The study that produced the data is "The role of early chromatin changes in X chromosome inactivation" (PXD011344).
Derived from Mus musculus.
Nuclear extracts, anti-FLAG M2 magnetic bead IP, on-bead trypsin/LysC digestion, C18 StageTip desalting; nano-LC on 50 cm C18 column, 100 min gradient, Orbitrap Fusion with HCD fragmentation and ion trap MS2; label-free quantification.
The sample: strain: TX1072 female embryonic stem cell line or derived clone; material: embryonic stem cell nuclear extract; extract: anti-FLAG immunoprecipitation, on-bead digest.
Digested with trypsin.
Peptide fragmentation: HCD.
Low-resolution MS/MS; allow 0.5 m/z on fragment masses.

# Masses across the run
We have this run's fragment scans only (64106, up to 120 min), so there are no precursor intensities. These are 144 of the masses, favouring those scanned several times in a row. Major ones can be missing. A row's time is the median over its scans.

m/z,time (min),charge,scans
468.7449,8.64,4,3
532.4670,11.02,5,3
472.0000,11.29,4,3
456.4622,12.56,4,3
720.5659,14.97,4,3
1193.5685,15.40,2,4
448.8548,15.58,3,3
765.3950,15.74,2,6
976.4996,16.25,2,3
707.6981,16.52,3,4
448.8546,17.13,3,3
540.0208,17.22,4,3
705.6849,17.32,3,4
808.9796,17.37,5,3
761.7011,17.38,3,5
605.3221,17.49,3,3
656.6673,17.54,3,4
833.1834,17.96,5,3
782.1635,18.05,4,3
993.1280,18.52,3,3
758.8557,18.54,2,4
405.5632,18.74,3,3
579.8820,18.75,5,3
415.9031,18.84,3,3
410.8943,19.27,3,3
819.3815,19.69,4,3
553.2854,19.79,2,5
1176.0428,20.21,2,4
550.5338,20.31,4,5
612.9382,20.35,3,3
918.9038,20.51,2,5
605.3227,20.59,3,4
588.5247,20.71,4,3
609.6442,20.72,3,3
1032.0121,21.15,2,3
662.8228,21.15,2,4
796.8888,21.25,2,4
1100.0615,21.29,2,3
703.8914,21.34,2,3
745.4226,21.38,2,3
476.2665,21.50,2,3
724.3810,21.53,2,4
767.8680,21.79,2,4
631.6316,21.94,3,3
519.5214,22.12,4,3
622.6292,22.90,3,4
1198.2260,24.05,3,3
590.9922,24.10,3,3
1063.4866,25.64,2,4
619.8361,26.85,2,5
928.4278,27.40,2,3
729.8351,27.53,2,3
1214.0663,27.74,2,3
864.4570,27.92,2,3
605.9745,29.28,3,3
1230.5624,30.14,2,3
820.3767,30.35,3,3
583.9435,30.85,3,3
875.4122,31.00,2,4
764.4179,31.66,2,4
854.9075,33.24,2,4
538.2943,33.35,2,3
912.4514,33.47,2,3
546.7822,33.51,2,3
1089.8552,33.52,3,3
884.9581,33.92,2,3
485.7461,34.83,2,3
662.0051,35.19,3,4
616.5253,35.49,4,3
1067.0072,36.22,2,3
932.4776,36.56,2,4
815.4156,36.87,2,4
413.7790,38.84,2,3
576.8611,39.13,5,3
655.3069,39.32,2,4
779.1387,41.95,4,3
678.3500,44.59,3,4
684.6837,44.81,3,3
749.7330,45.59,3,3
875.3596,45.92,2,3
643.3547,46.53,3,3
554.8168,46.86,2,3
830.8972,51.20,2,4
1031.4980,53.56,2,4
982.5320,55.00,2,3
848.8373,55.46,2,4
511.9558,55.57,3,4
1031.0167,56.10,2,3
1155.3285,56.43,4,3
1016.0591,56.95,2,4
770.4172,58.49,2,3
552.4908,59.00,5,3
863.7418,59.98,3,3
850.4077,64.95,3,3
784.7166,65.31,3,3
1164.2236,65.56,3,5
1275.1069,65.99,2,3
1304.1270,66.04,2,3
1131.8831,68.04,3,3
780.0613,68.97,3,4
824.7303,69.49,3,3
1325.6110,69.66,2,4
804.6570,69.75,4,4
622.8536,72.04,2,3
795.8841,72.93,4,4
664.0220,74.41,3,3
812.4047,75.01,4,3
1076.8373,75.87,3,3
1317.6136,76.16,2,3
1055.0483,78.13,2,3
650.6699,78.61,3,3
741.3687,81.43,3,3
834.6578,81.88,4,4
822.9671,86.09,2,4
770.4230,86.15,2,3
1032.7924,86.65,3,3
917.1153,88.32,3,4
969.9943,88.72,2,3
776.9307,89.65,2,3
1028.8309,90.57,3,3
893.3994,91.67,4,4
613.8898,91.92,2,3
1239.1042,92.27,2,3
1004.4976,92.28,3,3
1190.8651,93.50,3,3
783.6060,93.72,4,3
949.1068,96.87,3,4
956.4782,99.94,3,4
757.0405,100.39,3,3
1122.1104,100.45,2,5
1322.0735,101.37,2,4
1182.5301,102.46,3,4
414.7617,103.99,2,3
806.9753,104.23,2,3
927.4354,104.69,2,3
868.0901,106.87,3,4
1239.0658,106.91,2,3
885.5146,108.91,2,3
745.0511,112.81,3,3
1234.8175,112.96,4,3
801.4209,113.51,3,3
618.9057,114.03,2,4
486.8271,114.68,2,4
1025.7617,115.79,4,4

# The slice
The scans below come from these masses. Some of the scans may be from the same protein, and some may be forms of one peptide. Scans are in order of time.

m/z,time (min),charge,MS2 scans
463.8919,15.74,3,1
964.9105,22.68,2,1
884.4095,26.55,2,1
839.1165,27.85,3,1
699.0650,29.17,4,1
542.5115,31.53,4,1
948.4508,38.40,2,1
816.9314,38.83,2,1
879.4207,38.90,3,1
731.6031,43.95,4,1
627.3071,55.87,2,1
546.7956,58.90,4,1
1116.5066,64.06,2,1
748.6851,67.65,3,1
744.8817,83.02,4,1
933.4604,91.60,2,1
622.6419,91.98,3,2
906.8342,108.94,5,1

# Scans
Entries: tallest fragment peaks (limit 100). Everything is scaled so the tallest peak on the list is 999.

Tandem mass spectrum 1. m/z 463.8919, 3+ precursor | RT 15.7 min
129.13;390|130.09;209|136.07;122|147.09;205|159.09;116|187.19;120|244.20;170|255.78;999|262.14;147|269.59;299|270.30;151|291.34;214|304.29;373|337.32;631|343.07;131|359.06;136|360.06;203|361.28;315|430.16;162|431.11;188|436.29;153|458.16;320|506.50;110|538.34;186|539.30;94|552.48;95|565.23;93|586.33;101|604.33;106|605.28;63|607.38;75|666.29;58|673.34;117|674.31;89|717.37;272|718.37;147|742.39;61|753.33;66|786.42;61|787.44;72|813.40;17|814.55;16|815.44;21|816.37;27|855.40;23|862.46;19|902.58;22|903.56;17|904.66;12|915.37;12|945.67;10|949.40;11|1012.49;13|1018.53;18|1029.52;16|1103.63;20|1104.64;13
Suggested sequence: MRIHC(diox)LENVDK (fairly confident)
Interpreted peaks:
129.13,y1-18
147.09,y1
244.20,y2-18
262.14,y2
269.59,b4^2
337.32,b5^2
359.06,y6^2
361.28,y3
538.34,b4
565.23,b9^2
586.33,y5-18
604.33,y5
673.34,b5
717.37,y6
718.37,y6 13C
786.42,b6
915.37,b7
1029.52,b8

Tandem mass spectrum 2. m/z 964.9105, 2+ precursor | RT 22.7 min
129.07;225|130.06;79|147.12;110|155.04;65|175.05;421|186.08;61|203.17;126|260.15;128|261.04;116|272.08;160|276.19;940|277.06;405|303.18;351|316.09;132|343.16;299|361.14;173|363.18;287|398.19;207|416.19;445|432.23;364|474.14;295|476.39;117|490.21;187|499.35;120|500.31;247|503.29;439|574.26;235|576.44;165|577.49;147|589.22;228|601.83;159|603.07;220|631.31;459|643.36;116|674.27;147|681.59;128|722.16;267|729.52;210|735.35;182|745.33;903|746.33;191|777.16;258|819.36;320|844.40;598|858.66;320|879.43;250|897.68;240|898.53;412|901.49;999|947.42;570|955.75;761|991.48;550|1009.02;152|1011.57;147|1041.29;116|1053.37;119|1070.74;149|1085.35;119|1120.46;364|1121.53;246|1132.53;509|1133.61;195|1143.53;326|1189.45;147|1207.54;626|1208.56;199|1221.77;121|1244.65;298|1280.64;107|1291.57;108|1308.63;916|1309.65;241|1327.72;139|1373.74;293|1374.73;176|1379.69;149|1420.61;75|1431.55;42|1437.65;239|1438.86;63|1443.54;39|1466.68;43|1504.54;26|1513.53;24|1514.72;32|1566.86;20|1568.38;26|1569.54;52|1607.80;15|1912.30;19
Suggested sequence: MAGTMETSEM(ox)VNGAAEQR (confident)
Interpreted peaks:
175.05,a2 or y1
186.08,b2-17
203.17,b2
260.15,b3
303.18,y2
343.16,b4-18
361.14,b4
432.23,y3
474.14,b5-18
503.29,y4
574.26,y5
631.31,y6
722.16,b7
745.33,y7
746.33,y7 13C
844.40,y8
955.75,precursor-18^2
991.48,y9
1085.35,b10
1120.46,y10
1121.53,y10 13C
1189.45,y11-18
1207.54,y11
1208.56,y11 13C
1291.57,y12-17
1308.63,y12
1309.65,y12 13C
1420.61,y13-17
1437.65,y13

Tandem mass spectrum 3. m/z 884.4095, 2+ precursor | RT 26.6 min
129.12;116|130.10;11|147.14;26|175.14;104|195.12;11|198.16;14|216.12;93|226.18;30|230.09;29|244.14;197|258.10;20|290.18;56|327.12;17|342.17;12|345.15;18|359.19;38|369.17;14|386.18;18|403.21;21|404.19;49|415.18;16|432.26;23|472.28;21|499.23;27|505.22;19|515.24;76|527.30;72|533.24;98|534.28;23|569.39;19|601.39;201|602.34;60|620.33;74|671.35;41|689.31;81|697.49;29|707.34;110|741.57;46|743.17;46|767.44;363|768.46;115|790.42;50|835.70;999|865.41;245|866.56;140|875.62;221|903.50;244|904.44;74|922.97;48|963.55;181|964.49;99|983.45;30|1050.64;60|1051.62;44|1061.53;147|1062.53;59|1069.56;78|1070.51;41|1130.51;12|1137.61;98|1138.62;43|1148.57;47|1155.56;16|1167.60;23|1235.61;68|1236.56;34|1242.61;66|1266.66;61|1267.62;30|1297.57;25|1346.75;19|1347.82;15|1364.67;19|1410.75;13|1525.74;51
Suggested sequence: TSSKESSPVPS(ph)PTLDR (confident)
Interpreted peaks:
175.14,y1
258.10,b3-18
290.18,y2
403.21,y3
404.19,b4
515.24,b5-18
533.24,b5
534.28,b5 13C
601.39,y5
620.33,b6
689.31,b7-18
707.34,b7
741.57,y14-98^2
767.44,y7-98
790.42,y14^2
835.70,precursor-98^2
865.41,y7
875.62,precursor-18^2
903.50,b9
904.44,b9 13C
963.55,y9-98
964.49,y8
983.45,b10-17
1050.64,y10-98
1051.62,y10-98 13C
1061.53,y9
1062.53,y9 13C
1069.56,b11-98
1070.51,b11-98 13C
1137.61,y11-98
1138.62,y11-98 13C
1148.57,y10
1167.60,b11
1235.61,y11
1266.66,y12-98
1267.62,b13-98

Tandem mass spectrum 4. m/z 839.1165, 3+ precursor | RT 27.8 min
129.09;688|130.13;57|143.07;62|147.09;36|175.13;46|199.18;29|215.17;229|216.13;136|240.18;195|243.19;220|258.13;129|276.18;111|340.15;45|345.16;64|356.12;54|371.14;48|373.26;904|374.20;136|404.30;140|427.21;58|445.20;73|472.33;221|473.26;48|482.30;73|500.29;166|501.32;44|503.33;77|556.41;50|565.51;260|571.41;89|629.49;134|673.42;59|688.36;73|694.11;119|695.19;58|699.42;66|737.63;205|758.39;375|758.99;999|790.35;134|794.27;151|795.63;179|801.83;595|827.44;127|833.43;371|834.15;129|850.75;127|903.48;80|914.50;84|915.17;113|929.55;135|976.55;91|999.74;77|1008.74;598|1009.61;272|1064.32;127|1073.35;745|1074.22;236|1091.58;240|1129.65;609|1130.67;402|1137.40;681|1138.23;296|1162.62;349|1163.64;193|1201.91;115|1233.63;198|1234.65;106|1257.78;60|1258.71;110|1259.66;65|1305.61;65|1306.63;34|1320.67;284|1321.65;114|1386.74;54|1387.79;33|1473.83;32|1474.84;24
Suggested sequence: IEKEGMQLISEKPETEAVVKEK (confident)
Interpreted peaks:
129.09,y1-18
147.09,y1
215.17,a2
243.19,b2
258.13,y2-18
276.18,y2
371.14,b3
404.30,y3
472.33,a4
482.30,b4-18
500.29,b4
501.32,b4 13C
503.33,y4
565.51,b10^2 or y10^2
629.49,y11^2
673.42,y6
688.36,b6
694.11,y12^2 or b12^2
737.63,y13^2
758.39,y20^3
794.27,y14^2
801.83,y21^3
833.43,precursor-18^3
850.75,y15^2
903.48,y8
914.50,y16^2
929.55,b8
999.74,y18-18^2
1008.74,y18^2
1064.32,y19-18^2
1073.35,y19^2
1129.65,y10 or b10
1137.40,y20^2
1201.91,y21^2
1257.78,y11
1258.71,b11
1259.66,b11 13C
1473.83,y13
1474.84,y13 13C

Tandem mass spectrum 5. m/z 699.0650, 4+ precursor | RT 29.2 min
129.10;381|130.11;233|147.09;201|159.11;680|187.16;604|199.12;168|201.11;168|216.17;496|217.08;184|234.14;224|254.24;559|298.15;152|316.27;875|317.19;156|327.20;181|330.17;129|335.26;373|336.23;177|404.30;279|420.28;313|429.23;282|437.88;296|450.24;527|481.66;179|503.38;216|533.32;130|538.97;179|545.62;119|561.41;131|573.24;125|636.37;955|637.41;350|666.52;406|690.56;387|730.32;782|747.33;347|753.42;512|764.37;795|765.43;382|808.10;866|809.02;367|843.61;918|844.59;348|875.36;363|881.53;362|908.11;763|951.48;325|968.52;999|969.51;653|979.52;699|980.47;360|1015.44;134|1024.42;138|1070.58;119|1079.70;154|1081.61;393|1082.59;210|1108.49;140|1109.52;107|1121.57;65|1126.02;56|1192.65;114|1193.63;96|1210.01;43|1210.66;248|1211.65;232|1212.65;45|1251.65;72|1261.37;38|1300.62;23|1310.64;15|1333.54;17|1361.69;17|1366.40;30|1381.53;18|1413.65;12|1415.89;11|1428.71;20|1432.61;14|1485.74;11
Suggested sequence: RPPS(ph)PDPNTKVSEEAESQQWDTSK (fairly confident)
Interpreted peaks:
129.10,a1 or y1-18
147.09,y1
159.11,Imm-W
234.14,y2
254.24,b2
335.26,y3
420.28,b4-98
450.24,y4
538.97,b14^3
573.24,b16-98^3
636.37,y5
637.41,y5 13C
730.32,b6
764.37,y6
765.43,y6 13C
808.10,b14^2
843.61,b15^2
908.11,b16^2
951.48,b17^2
979.52,y8
980.47,y8 13C
1015.44,b18^2
1024.42,b9-18
1070.58,b19-18^2
1079.70,b19^2
1108.49,y9
1109.52,y9 13C
1251.65,b11-18
1485.74,b13

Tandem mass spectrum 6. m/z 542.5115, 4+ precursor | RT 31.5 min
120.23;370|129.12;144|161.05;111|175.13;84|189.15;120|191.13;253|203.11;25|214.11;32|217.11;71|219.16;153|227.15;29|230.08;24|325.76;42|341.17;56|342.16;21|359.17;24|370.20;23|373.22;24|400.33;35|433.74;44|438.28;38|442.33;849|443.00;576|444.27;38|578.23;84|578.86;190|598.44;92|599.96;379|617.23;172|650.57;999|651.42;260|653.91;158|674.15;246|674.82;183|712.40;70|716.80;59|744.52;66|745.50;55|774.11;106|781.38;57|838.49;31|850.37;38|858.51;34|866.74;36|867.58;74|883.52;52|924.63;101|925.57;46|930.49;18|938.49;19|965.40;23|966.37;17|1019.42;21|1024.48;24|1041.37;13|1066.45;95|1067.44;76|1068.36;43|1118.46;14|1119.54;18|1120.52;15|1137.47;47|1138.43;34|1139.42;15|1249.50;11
Suggested sequence: FATDGEGYKPCDPQVIRDR (confident)
Interpreted peaks:
120.23,Imm-F
175.13,y1
191.13,a2
219.16,b2
400.33,y10^3
442.33,y7^2
443.00,y11^3
599.96,y10^2
650.57,y17^3
674.15,y18^3
774.11,y13^2
838.49,y14^2
883.52,y7
924.63,y16^2
1066.45,b10
1067.44,b10 13C

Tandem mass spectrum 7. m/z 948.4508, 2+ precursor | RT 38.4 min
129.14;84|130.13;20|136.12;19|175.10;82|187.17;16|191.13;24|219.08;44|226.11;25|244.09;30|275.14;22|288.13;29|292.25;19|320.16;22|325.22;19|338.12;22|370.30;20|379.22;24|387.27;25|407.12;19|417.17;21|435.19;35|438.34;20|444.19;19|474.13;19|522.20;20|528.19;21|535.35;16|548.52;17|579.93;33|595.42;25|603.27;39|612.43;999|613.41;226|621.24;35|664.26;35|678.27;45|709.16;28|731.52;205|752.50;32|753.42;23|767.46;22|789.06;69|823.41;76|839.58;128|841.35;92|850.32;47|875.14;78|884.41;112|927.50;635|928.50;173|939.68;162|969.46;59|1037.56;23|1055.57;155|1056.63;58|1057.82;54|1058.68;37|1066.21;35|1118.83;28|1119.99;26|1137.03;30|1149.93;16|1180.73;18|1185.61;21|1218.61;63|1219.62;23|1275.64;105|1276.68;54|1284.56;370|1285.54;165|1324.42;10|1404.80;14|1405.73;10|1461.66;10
Against scan 6, this peptide measures about 271.13 Da lighter. The peaks in common include that scan's b2 and y1. Moved by the same mass, divided by the ion's charge: scan 6's y7 to 612.43 (y5 here), y16^2 to 789.06 (y14^2 here).
Suggested sequence: FATDGEGYKPCDPQVIR (confident)
Interpreted peaks:
136.12,Imm-Y
175.10,y1
191.13,a2
219.08,b2
288.13,y2
320.16,b3
370.30,y3-17
387.27,y3
417.17,b4-18
435.19,b4
595.42,y5-17
603.27,b6-18
612.43,y5
613.41,y5 13C
621.24,b6
678.27,b7
731.52,y13^2
789.06,y14^2
823.41,b8-18
839.58,y15^2
841.35,b8
875.14,y16^2
927.50,y8
928.50,y8 13C
939.68,precursor-18^2
969.46,b9
1037.56,y9-18
1055.57,y9
1056.63,y9 13C
1218.61,y10
1219.62,y10 13C
1275.64,y11
1276.68,y11 13C
1284.56,b12
1285.54,b12 13C

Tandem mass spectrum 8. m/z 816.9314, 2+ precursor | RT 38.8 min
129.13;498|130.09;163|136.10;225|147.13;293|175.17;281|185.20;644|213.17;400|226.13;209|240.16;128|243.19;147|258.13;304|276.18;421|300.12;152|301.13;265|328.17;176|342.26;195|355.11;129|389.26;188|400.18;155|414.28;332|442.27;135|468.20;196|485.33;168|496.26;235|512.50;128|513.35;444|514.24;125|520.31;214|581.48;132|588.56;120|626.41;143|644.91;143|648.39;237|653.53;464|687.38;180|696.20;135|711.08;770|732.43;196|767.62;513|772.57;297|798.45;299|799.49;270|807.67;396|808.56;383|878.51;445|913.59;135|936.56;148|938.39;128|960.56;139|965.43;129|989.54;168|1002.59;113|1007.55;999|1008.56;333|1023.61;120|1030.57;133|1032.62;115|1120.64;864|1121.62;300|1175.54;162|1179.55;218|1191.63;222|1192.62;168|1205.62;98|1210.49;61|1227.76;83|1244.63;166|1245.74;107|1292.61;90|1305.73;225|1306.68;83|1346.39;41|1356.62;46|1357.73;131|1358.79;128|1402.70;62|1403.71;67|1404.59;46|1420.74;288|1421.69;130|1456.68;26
Suggested sequence: VLDNAIETEKMIEK (confident)
Interpreted peaks:
129.13,y1-18
147.13,y1
185.20,a2
213.17,b2
258.13,y2-18
276.18,y2
328.17,b3
389.26,y3
414.28,a4
442.27,b4
485.33,a5
496.26,b5-17
513.35,b5
514.24,b5 13C
520.31,y4
626.41,b6
648.39,y5
653.53,y11^2
711.08,y12^2
767.62,y13^2
807.67,precursor-18^2
878.51,y7
989.54,y8-18
1007.55,y8
1008.56,y8 13C
1120.64,y9
1121.62,y9 13C
1191.63,y10
1192.62,y10 13C
1244.63,b11
1245.74,b11 13C
1305.73,y11
1306.68,y11 13C
1357.73,b12
1358.79,b12 13C
1402.70,y12-18
1403.71,y12-17
1404.59,y12-17 13C
1420.74,y12
1421.69,y12 13C

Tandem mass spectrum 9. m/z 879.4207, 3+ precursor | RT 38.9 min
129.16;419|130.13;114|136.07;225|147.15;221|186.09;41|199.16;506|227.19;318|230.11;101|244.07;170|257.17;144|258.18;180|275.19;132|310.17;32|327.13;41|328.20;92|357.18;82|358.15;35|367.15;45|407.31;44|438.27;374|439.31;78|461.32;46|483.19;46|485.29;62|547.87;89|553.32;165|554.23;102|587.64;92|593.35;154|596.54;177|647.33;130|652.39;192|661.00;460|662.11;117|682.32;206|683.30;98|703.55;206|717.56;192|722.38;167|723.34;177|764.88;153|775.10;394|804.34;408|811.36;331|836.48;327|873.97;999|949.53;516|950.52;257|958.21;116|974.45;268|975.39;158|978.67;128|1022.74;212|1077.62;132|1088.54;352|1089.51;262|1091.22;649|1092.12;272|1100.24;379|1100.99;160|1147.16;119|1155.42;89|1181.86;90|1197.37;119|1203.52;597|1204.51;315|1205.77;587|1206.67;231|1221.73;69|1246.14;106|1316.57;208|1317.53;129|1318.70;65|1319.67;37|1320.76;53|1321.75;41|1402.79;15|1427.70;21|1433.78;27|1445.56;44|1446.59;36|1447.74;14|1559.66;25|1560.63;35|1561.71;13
Suggested sequence: LLTQHENIKNEIDNYEEDYQK (confident)
Interpreted peaks:
129.16,y1-18
136.07,Imm-Y
147.15,y1
199.16,a2
227.19,b2
257.17,y2-18
258.18,y2-17
275.19,y2
310.17,b3-18
328.20,b3
438.27,y3
553.32,y4
593.35,b5
596.54,b10^2
661.00,b11^2
682.32,y5
683.30,y5 13C
717.56,b12^2
722.38,b6
723.34,y11^2
775.10,b13^2
804.34,y19^3
811.36,y6
836.48,b7
949.53,b8
950.52,b8 13C
958.21,y15^2
974.45,y7
975.39,y7 13C
1022.74,y16^2
1077.62,b9
1088.54,y8
1089.51,y8 13C
1091.22,y17^2
1100.24,b18^2
1155.42,y18^2
1181.86,b19^2
1203.52,y9
1204.51,y9 13C
1205.77,y19^2
1316.57,y10
1317.53,y10 13C
1320.76,b11
1321.75,b11 13C
1427.70,y11-18
1433.78,b12
1445.56,y11
1446.59,y11 13C
1559.66,y12

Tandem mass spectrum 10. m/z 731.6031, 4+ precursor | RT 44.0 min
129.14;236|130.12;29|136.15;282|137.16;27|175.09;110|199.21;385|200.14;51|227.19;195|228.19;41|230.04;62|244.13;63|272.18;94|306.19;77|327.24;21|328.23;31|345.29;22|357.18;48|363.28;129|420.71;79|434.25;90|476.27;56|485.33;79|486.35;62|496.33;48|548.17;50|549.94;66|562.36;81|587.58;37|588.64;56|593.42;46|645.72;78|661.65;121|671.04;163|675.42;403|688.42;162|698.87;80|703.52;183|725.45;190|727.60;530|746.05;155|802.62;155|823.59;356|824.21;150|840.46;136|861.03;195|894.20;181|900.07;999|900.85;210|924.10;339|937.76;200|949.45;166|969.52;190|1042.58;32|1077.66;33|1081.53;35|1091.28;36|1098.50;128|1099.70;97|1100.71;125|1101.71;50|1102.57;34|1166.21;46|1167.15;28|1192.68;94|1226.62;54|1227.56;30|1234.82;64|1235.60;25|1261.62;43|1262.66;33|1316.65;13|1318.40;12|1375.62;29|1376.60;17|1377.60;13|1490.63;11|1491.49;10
Relative to scan 9, the neutral mass is about 287.14 Da heavier. Recurring here: that scan's b2, b3, b5, b8 and b9. Moved by the same mass: that scan's y1 to 434.25 (y3 here), y2 to 562.36 (y4 here), y3 to 725.45 (y5 here), y4 to 840.46 (y6 here), y5 to 969.52 (y7 here).
Suggested sequence: LLTQHENIKNEIDNYEEDYQKMR (confident)
Interpreted peaks:
136.15,Imm-Y
175.09,y1
199.21,a2
227.19,b2
306.19,y2
328.23,b3
363.28,y5^2
420.71,y6^2
434.25,y3
485.33,y7^2
549.94,y8^2
562.36,y4
593.42,b5
688.42,y10^2
725.45,y5
746.05,y11^2
802.62,y12^2
840.46,y6
900.07,y21^3
924.10,y14^2
937.76,y22^3
949.45,b8
969.52,y7
1042.58,b17^2
1077.66,b9
1081.53,y8-17
1098.50,y8
1166.21,y18^2
1234.82,y19^2
1261.62,y9
1262.66,y9 13C
1375.62,y10
1376.60,y10 13C
1490.63,y11
1491.49,y11 13C

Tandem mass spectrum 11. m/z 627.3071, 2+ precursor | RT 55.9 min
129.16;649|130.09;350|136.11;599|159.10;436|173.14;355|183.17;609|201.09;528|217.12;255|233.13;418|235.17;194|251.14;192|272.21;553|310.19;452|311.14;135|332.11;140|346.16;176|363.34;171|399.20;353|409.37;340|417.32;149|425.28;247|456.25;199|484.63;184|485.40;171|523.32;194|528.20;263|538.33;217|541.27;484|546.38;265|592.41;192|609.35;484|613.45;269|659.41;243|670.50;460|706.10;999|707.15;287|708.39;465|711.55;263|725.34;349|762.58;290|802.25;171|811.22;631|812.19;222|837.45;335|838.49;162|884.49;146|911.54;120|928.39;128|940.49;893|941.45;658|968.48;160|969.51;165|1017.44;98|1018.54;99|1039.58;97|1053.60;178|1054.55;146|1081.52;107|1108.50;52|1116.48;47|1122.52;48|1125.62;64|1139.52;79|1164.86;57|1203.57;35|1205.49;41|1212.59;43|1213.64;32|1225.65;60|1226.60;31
Suggested sequence: EAICEVALDYK (confident)
Interpreted peaks:
129.16,y1-18
136.11,Imm-Y
173.14,a2
183.17,b2-18
201.09,b2
310.19,y2
399.20,b4-18
417.32,b4
425.28,y3
528.20,b5-18
538.33,y4
546.38,b5
592.41,y5-17
609.35,y5
708.39,y6
837.45,y7
838.49,y7 13C
940.49,y8
941.45,y8 13C
1053.60,y9
1054.55,y9 13C

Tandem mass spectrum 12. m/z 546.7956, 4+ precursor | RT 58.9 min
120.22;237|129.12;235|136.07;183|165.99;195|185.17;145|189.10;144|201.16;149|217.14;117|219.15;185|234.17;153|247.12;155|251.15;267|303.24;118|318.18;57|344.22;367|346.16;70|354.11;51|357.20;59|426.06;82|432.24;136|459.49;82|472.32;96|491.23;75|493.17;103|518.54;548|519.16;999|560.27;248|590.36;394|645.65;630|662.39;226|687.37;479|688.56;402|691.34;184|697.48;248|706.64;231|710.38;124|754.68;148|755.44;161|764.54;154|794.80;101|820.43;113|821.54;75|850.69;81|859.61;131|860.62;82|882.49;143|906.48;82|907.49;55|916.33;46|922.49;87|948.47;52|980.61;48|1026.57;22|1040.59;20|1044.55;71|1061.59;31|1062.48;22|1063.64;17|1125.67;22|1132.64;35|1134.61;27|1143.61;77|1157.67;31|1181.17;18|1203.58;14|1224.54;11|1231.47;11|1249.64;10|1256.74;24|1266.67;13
Suggested sequence: IHCLENVDKALQFLKEQR (confident)
Interpreted peaks:
120.22,Imm-F
251.15,b2
303.24,y2
354.11,b3
432.24,y3
459.49,y11^3
560.27,y4
645.65,y16^3
691.34,y17^3
710.38,b6
794.80,y13^2
820.43,y6
821.54,y6 13C
850.69,y14-18^2
859.61,y14^2
906.48,b8-18
916.33,y15^2
948.47,y7
1044.55,y8-17
1061.59,y8
1062.48,y8 13C
1132.64,y9

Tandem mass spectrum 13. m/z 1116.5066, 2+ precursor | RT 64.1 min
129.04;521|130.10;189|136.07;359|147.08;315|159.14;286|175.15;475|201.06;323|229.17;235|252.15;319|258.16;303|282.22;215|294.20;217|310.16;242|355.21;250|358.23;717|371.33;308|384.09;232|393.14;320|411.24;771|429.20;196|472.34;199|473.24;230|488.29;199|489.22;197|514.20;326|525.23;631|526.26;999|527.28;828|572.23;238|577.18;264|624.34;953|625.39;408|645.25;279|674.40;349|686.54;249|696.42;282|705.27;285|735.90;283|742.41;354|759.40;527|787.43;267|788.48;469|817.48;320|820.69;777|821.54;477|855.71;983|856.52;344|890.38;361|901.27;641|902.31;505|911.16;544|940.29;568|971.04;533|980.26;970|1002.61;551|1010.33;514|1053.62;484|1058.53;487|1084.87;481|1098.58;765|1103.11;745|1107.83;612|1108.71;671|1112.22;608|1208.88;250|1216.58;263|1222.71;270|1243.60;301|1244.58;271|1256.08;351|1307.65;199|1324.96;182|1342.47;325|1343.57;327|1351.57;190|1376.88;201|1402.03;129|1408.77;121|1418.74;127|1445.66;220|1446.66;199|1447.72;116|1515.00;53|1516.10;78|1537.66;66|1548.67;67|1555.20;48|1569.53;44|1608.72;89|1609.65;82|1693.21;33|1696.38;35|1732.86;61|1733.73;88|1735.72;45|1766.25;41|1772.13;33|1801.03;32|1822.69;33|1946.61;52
Suggested sequence: SWHNVYCVINNQEMGFYK (confident)
Interpreted peaks:
129.04,y1-18
136.07,Imm-Y
147.08,y1
159.14,Imm-W
310.16,y2
393.14,b3-18
411.24,b3
514.20,y4
525.23,b4
624.34,b5
625.39,b5 13C
645.25,y5
787.43,b6
890.38,b7
980.26,y16^2
1107.83,precursor-18^2
1216.58,b10
1243.60,y10
1244.58,y10 13C
1342.47,y11
1343.57,y11 13C
1445.66,y12
1446.66,y12 13C
1569.53,b13-18
1608.72,y13
1609.65,y13 13C

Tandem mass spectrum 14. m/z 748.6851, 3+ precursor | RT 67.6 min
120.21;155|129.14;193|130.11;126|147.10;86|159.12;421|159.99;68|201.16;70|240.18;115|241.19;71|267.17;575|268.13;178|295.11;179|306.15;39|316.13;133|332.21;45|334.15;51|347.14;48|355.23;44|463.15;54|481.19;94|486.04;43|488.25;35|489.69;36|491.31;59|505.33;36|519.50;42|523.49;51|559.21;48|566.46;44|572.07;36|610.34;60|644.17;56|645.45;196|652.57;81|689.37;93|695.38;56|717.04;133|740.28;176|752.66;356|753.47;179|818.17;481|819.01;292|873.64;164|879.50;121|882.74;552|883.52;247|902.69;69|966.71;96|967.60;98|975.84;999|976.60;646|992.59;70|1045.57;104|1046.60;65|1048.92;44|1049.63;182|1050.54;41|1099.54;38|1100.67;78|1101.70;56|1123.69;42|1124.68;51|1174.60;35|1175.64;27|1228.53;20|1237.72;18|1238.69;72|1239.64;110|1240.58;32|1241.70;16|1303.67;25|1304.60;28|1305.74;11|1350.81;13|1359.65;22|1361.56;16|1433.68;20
Suggested sequence: FFWEMAEEEGWIREKEK (confident)
Interpreted peaks:
120.21,Imm-F
129.14,y1-18
147.10,y1
159.12,Imm-W
267.17,a2
295.11,b2
463.15,b3-18
481.19,b3
523.49,y8^2
610.34,b4
652.57,y10^2
689.37,y5
717.04,y11^2
752.66,y12^2
818.17,y13^2
873.64,y14-18^2
882.74,y14^2
966.71,y15-18^2
975.84,y15^2
1045.57,y8
1046.60,y8 13C
1048.92,y16^2
1049.63,b16^2
1174.60,y9
1175.64,y9 13C
1303.67,y10

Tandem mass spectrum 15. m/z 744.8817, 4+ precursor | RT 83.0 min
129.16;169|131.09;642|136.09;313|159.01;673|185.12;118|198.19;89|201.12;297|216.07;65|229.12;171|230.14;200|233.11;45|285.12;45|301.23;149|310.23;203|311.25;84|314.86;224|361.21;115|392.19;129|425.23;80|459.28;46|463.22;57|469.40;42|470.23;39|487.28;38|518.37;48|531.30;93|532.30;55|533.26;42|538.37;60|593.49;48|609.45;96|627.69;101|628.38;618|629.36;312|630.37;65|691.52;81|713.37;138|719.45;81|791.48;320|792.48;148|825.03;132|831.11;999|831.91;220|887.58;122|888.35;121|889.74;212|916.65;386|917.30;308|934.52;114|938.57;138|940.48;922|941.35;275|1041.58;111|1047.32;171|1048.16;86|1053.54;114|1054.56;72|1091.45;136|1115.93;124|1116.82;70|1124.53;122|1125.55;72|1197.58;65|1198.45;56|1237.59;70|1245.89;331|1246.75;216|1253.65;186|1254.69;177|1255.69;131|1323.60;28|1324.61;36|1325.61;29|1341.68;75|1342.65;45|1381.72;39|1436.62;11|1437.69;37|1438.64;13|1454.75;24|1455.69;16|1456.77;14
Compared with scan 11, the neutral mass is about 1722.90 Da heavier. The peaks in common include scan 11's y2, y3, y4, y5, y8 and y9.
Suggested sequence: SAASGIPYHSEVPVSLKEAICEVALDYK (confident)
Interpreted peaks:
129.16,y1-18
131.09,a2
136.09,Imm-Y
159.01,b2
230.14,b3
310.23,y2
425.23,y3
459.28,a6
469.40,b6-18
487.28,b6
538.37,y4
593.49,y16^3
609.45,y5
691.52,y12^2
719.45,a8
791.48,y14^2
831.11,y22^3
887.58,y24^3
889.74,y16^2
916.65,y25^3
940.48,y8
941.35,y8 13C
1047.32,y19^2
1053.54,y9
1054.56,y9 13C
1115.93,y20^2
1124.53,y10
1125.55,y10 13C
1245.89,y22^2
1253.65,y11
1254.69,y11 13C
1381.72,y12

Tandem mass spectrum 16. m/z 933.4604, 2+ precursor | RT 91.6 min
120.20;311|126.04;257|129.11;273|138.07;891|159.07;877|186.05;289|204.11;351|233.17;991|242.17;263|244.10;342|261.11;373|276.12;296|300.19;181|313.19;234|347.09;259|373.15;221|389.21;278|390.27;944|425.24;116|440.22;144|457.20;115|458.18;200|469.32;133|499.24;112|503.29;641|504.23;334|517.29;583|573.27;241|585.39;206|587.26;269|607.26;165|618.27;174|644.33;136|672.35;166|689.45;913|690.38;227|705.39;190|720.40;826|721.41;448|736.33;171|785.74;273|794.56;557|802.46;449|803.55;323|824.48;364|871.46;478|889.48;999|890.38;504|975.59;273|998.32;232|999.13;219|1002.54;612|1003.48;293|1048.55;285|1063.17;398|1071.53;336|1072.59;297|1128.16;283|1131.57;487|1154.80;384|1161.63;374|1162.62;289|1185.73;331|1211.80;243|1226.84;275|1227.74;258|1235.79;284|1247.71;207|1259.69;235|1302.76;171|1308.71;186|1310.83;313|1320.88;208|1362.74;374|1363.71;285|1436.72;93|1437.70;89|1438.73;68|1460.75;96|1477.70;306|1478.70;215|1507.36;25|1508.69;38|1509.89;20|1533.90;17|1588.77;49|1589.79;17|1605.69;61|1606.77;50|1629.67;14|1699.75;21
Suggested sequence: FLQDCQELSLWINEK (confident)
Interpreted peaks:
129.11,y1-18
159.07,Imm-W
233.17,a2
261.11,b2
276.12,y2
373.15,y3-17
389.21,b3
390.27,y3
503.29,y4
607.26,b5
672.35,y5-17
689.45,y5
690.38,y5 13C
802.46,y6
889.48,y7
890.38,y7 13C
1002.54,y8
1003.48,y8 13C
1131.57,y9
1259.69,y10
1362.74,y11
1460.75,y12-17
1477.70,y12
1478.70,y12 13C
1588.77,y13-17
1589.79,y13-17 13C
1605.69,y13
1606.77,y13 13C

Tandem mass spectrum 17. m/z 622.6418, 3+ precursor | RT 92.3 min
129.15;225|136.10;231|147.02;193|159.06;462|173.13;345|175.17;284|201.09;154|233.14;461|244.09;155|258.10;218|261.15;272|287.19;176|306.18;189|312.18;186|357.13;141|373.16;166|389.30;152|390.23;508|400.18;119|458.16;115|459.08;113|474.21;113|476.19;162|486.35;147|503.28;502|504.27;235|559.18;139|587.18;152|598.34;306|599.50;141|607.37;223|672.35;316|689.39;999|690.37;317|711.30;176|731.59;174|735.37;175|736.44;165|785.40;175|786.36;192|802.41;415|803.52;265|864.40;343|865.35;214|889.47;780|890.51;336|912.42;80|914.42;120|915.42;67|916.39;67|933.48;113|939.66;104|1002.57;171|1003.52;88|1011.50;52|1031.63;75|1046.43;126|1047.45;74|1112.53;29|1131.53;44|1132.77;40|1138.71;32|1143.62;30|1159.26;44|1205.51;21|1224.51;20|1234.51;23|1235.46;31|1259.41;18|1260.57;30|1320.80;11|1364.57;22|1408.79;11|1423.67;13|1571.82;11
Same neutral mass as scan 16, in a different charge state. Shared peaks include that scan's b5, y3, y4, y5, y6, y7, y8 and y9.
Suggested sequence: FLQDCQELSLWINEK (confident)
Interpreted peaks:
129.15,y1-18
147.02,y1
159.06,Imm-W
233.14,a2
258.10,y2-18
261.15,b2
373.16,y3-17
389.30,b3
390.23,y3
486.35,y4-17 or b4-18
503.28,y4
607.37,b5
672.35,y5-17
689.39,y5
690.37,y5 13C
735.37,b6
785.40,y6-17
802.41,y6
864.40,b7
865.35,b7 13C
889.47,y7
890.51,y7 13C
1002.57,y8
1003.52,y8 13C
1046.43,b9-18
1131.53,y9

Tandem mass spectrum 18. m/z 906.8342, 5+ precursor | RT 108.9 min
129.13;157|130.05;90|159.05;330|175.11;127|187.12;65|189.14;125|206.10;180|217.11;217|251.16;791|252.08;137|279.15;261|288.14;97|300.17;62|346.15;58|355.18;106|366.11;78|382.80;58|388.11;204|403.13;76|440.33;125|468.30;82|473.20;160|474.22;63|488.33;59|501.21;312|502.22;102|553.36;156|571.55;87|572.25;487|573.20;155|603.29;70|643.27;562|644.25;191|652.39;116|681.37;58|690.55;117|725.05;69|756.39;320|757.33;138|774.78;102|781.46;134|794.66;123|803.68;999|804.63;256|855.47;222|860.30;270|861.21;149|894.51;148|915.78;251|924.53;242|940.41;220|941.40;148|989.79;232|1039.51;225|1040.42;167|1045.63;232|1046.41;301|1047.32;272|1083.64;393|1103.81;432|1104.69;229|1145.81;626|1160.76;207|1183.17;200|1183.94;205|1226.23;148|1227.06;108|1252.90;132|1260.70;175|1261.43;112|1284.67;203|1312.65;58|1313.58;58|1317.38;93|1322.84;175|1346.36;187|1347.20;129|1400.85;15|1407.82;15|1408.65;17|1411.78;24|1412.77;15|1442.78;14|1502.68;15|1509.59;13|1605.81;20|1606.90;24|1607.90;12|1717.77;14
Suggested sequence: MFSEADACELWIDEKEQWLNNMQIPEKLEDLEVIQHR (confident)
Interpreted peaks:
159.05,Imm-W
175.11,y1
251.16,a2
279.15,b2
366.11,b3
440.33,y3
553.36,y4
652.39,y5
681.37,b6
690.55,y11^2
756.39,b13^2
781.46,y6
803.68,y13^2
855.47,b8
860.30,y14^2
894.51,y7
989.79,y16^2
1045.63,y25^3
1046.41,y17^2
1083.64,y26^3
1103.81,y18^2
1183.17,y28^3
1226.23,y29^3
1317.38,y21^2
1346.36,y33^3
1605.81,y13
1606.90,y13 13C

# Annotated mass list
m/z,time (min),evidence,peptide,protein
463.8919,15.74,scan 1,MRIHC(diox)LENVDK,Sptbn1 (or a close relative)
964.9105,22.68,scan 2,MAGTMETSEM(ox)VNGAAEQR,Sptbn1
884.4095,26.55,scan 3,TSSKESSPVPS(ph)PTLDR,Sptbn1
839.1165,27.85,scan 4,IEKEGMQLISEKPETEAVVKEK,Sptbn1
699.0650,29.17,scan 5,RPPS(ph)PDPNTKVSEEAESQQWDTSK,Sptbn1
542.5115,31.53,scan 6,FATDGEGYKPCDPQVIRDR,Sptbn1
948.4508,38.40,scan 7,FATDGEGYKPCDPQVIR,Sptbn1
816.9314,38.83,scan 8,VLDNAIETEKMIEK,Sptbn1
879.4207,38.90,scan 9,LLTQHENIKNEIDNYEEDYQK,Sptbn1
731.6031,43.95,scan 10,LLTQHENIKNEIDNYEEDYQKMR,Sptbn1
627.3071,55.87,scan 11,EAICEVALDYK,Sptbn1
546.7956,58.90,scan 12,IHCLENVDKALQFLKEQR,Sptbn1 (or a close relative)
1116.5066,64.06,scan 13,SWHNVYCVINNQEMGFYK,Sptbn1
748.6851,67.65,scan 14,FFWEMAEEEGWIREKEK,Sptbn1
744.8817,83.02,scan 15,SAASGIPYHSEVPVSLKEAICEVALDYK,Sptbn1
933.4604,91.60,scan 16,FLQDCQELSLWINEK,Sptbn1
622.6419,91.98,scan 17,FLQDCQELSLWINEK,Sptbn1
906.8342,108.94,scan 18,MFSEADACELWIDEKEQWLNNMQIPEKLEDLEVIQHR,Sptbn1

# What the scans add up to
- Scans 1, 2, 3, 4, 5, 6, 7, 8, 9, 10, 11, 12, 13, 14, 15, 16, 17 and 18: 17 peptides of Spectrin beta chain, non-erythrocytic 1 (Sptbn1, Q62261). These scans cover residues 108-127, 293-306, 594-612, 643-659, 854-890, 1100-1122, 1280-1294, 1333-1354, 2099-2122, 2140-2173, 2220-2237 and 2241-2268 of its 2363 residues. 2 of the peptides could also come from a close relative.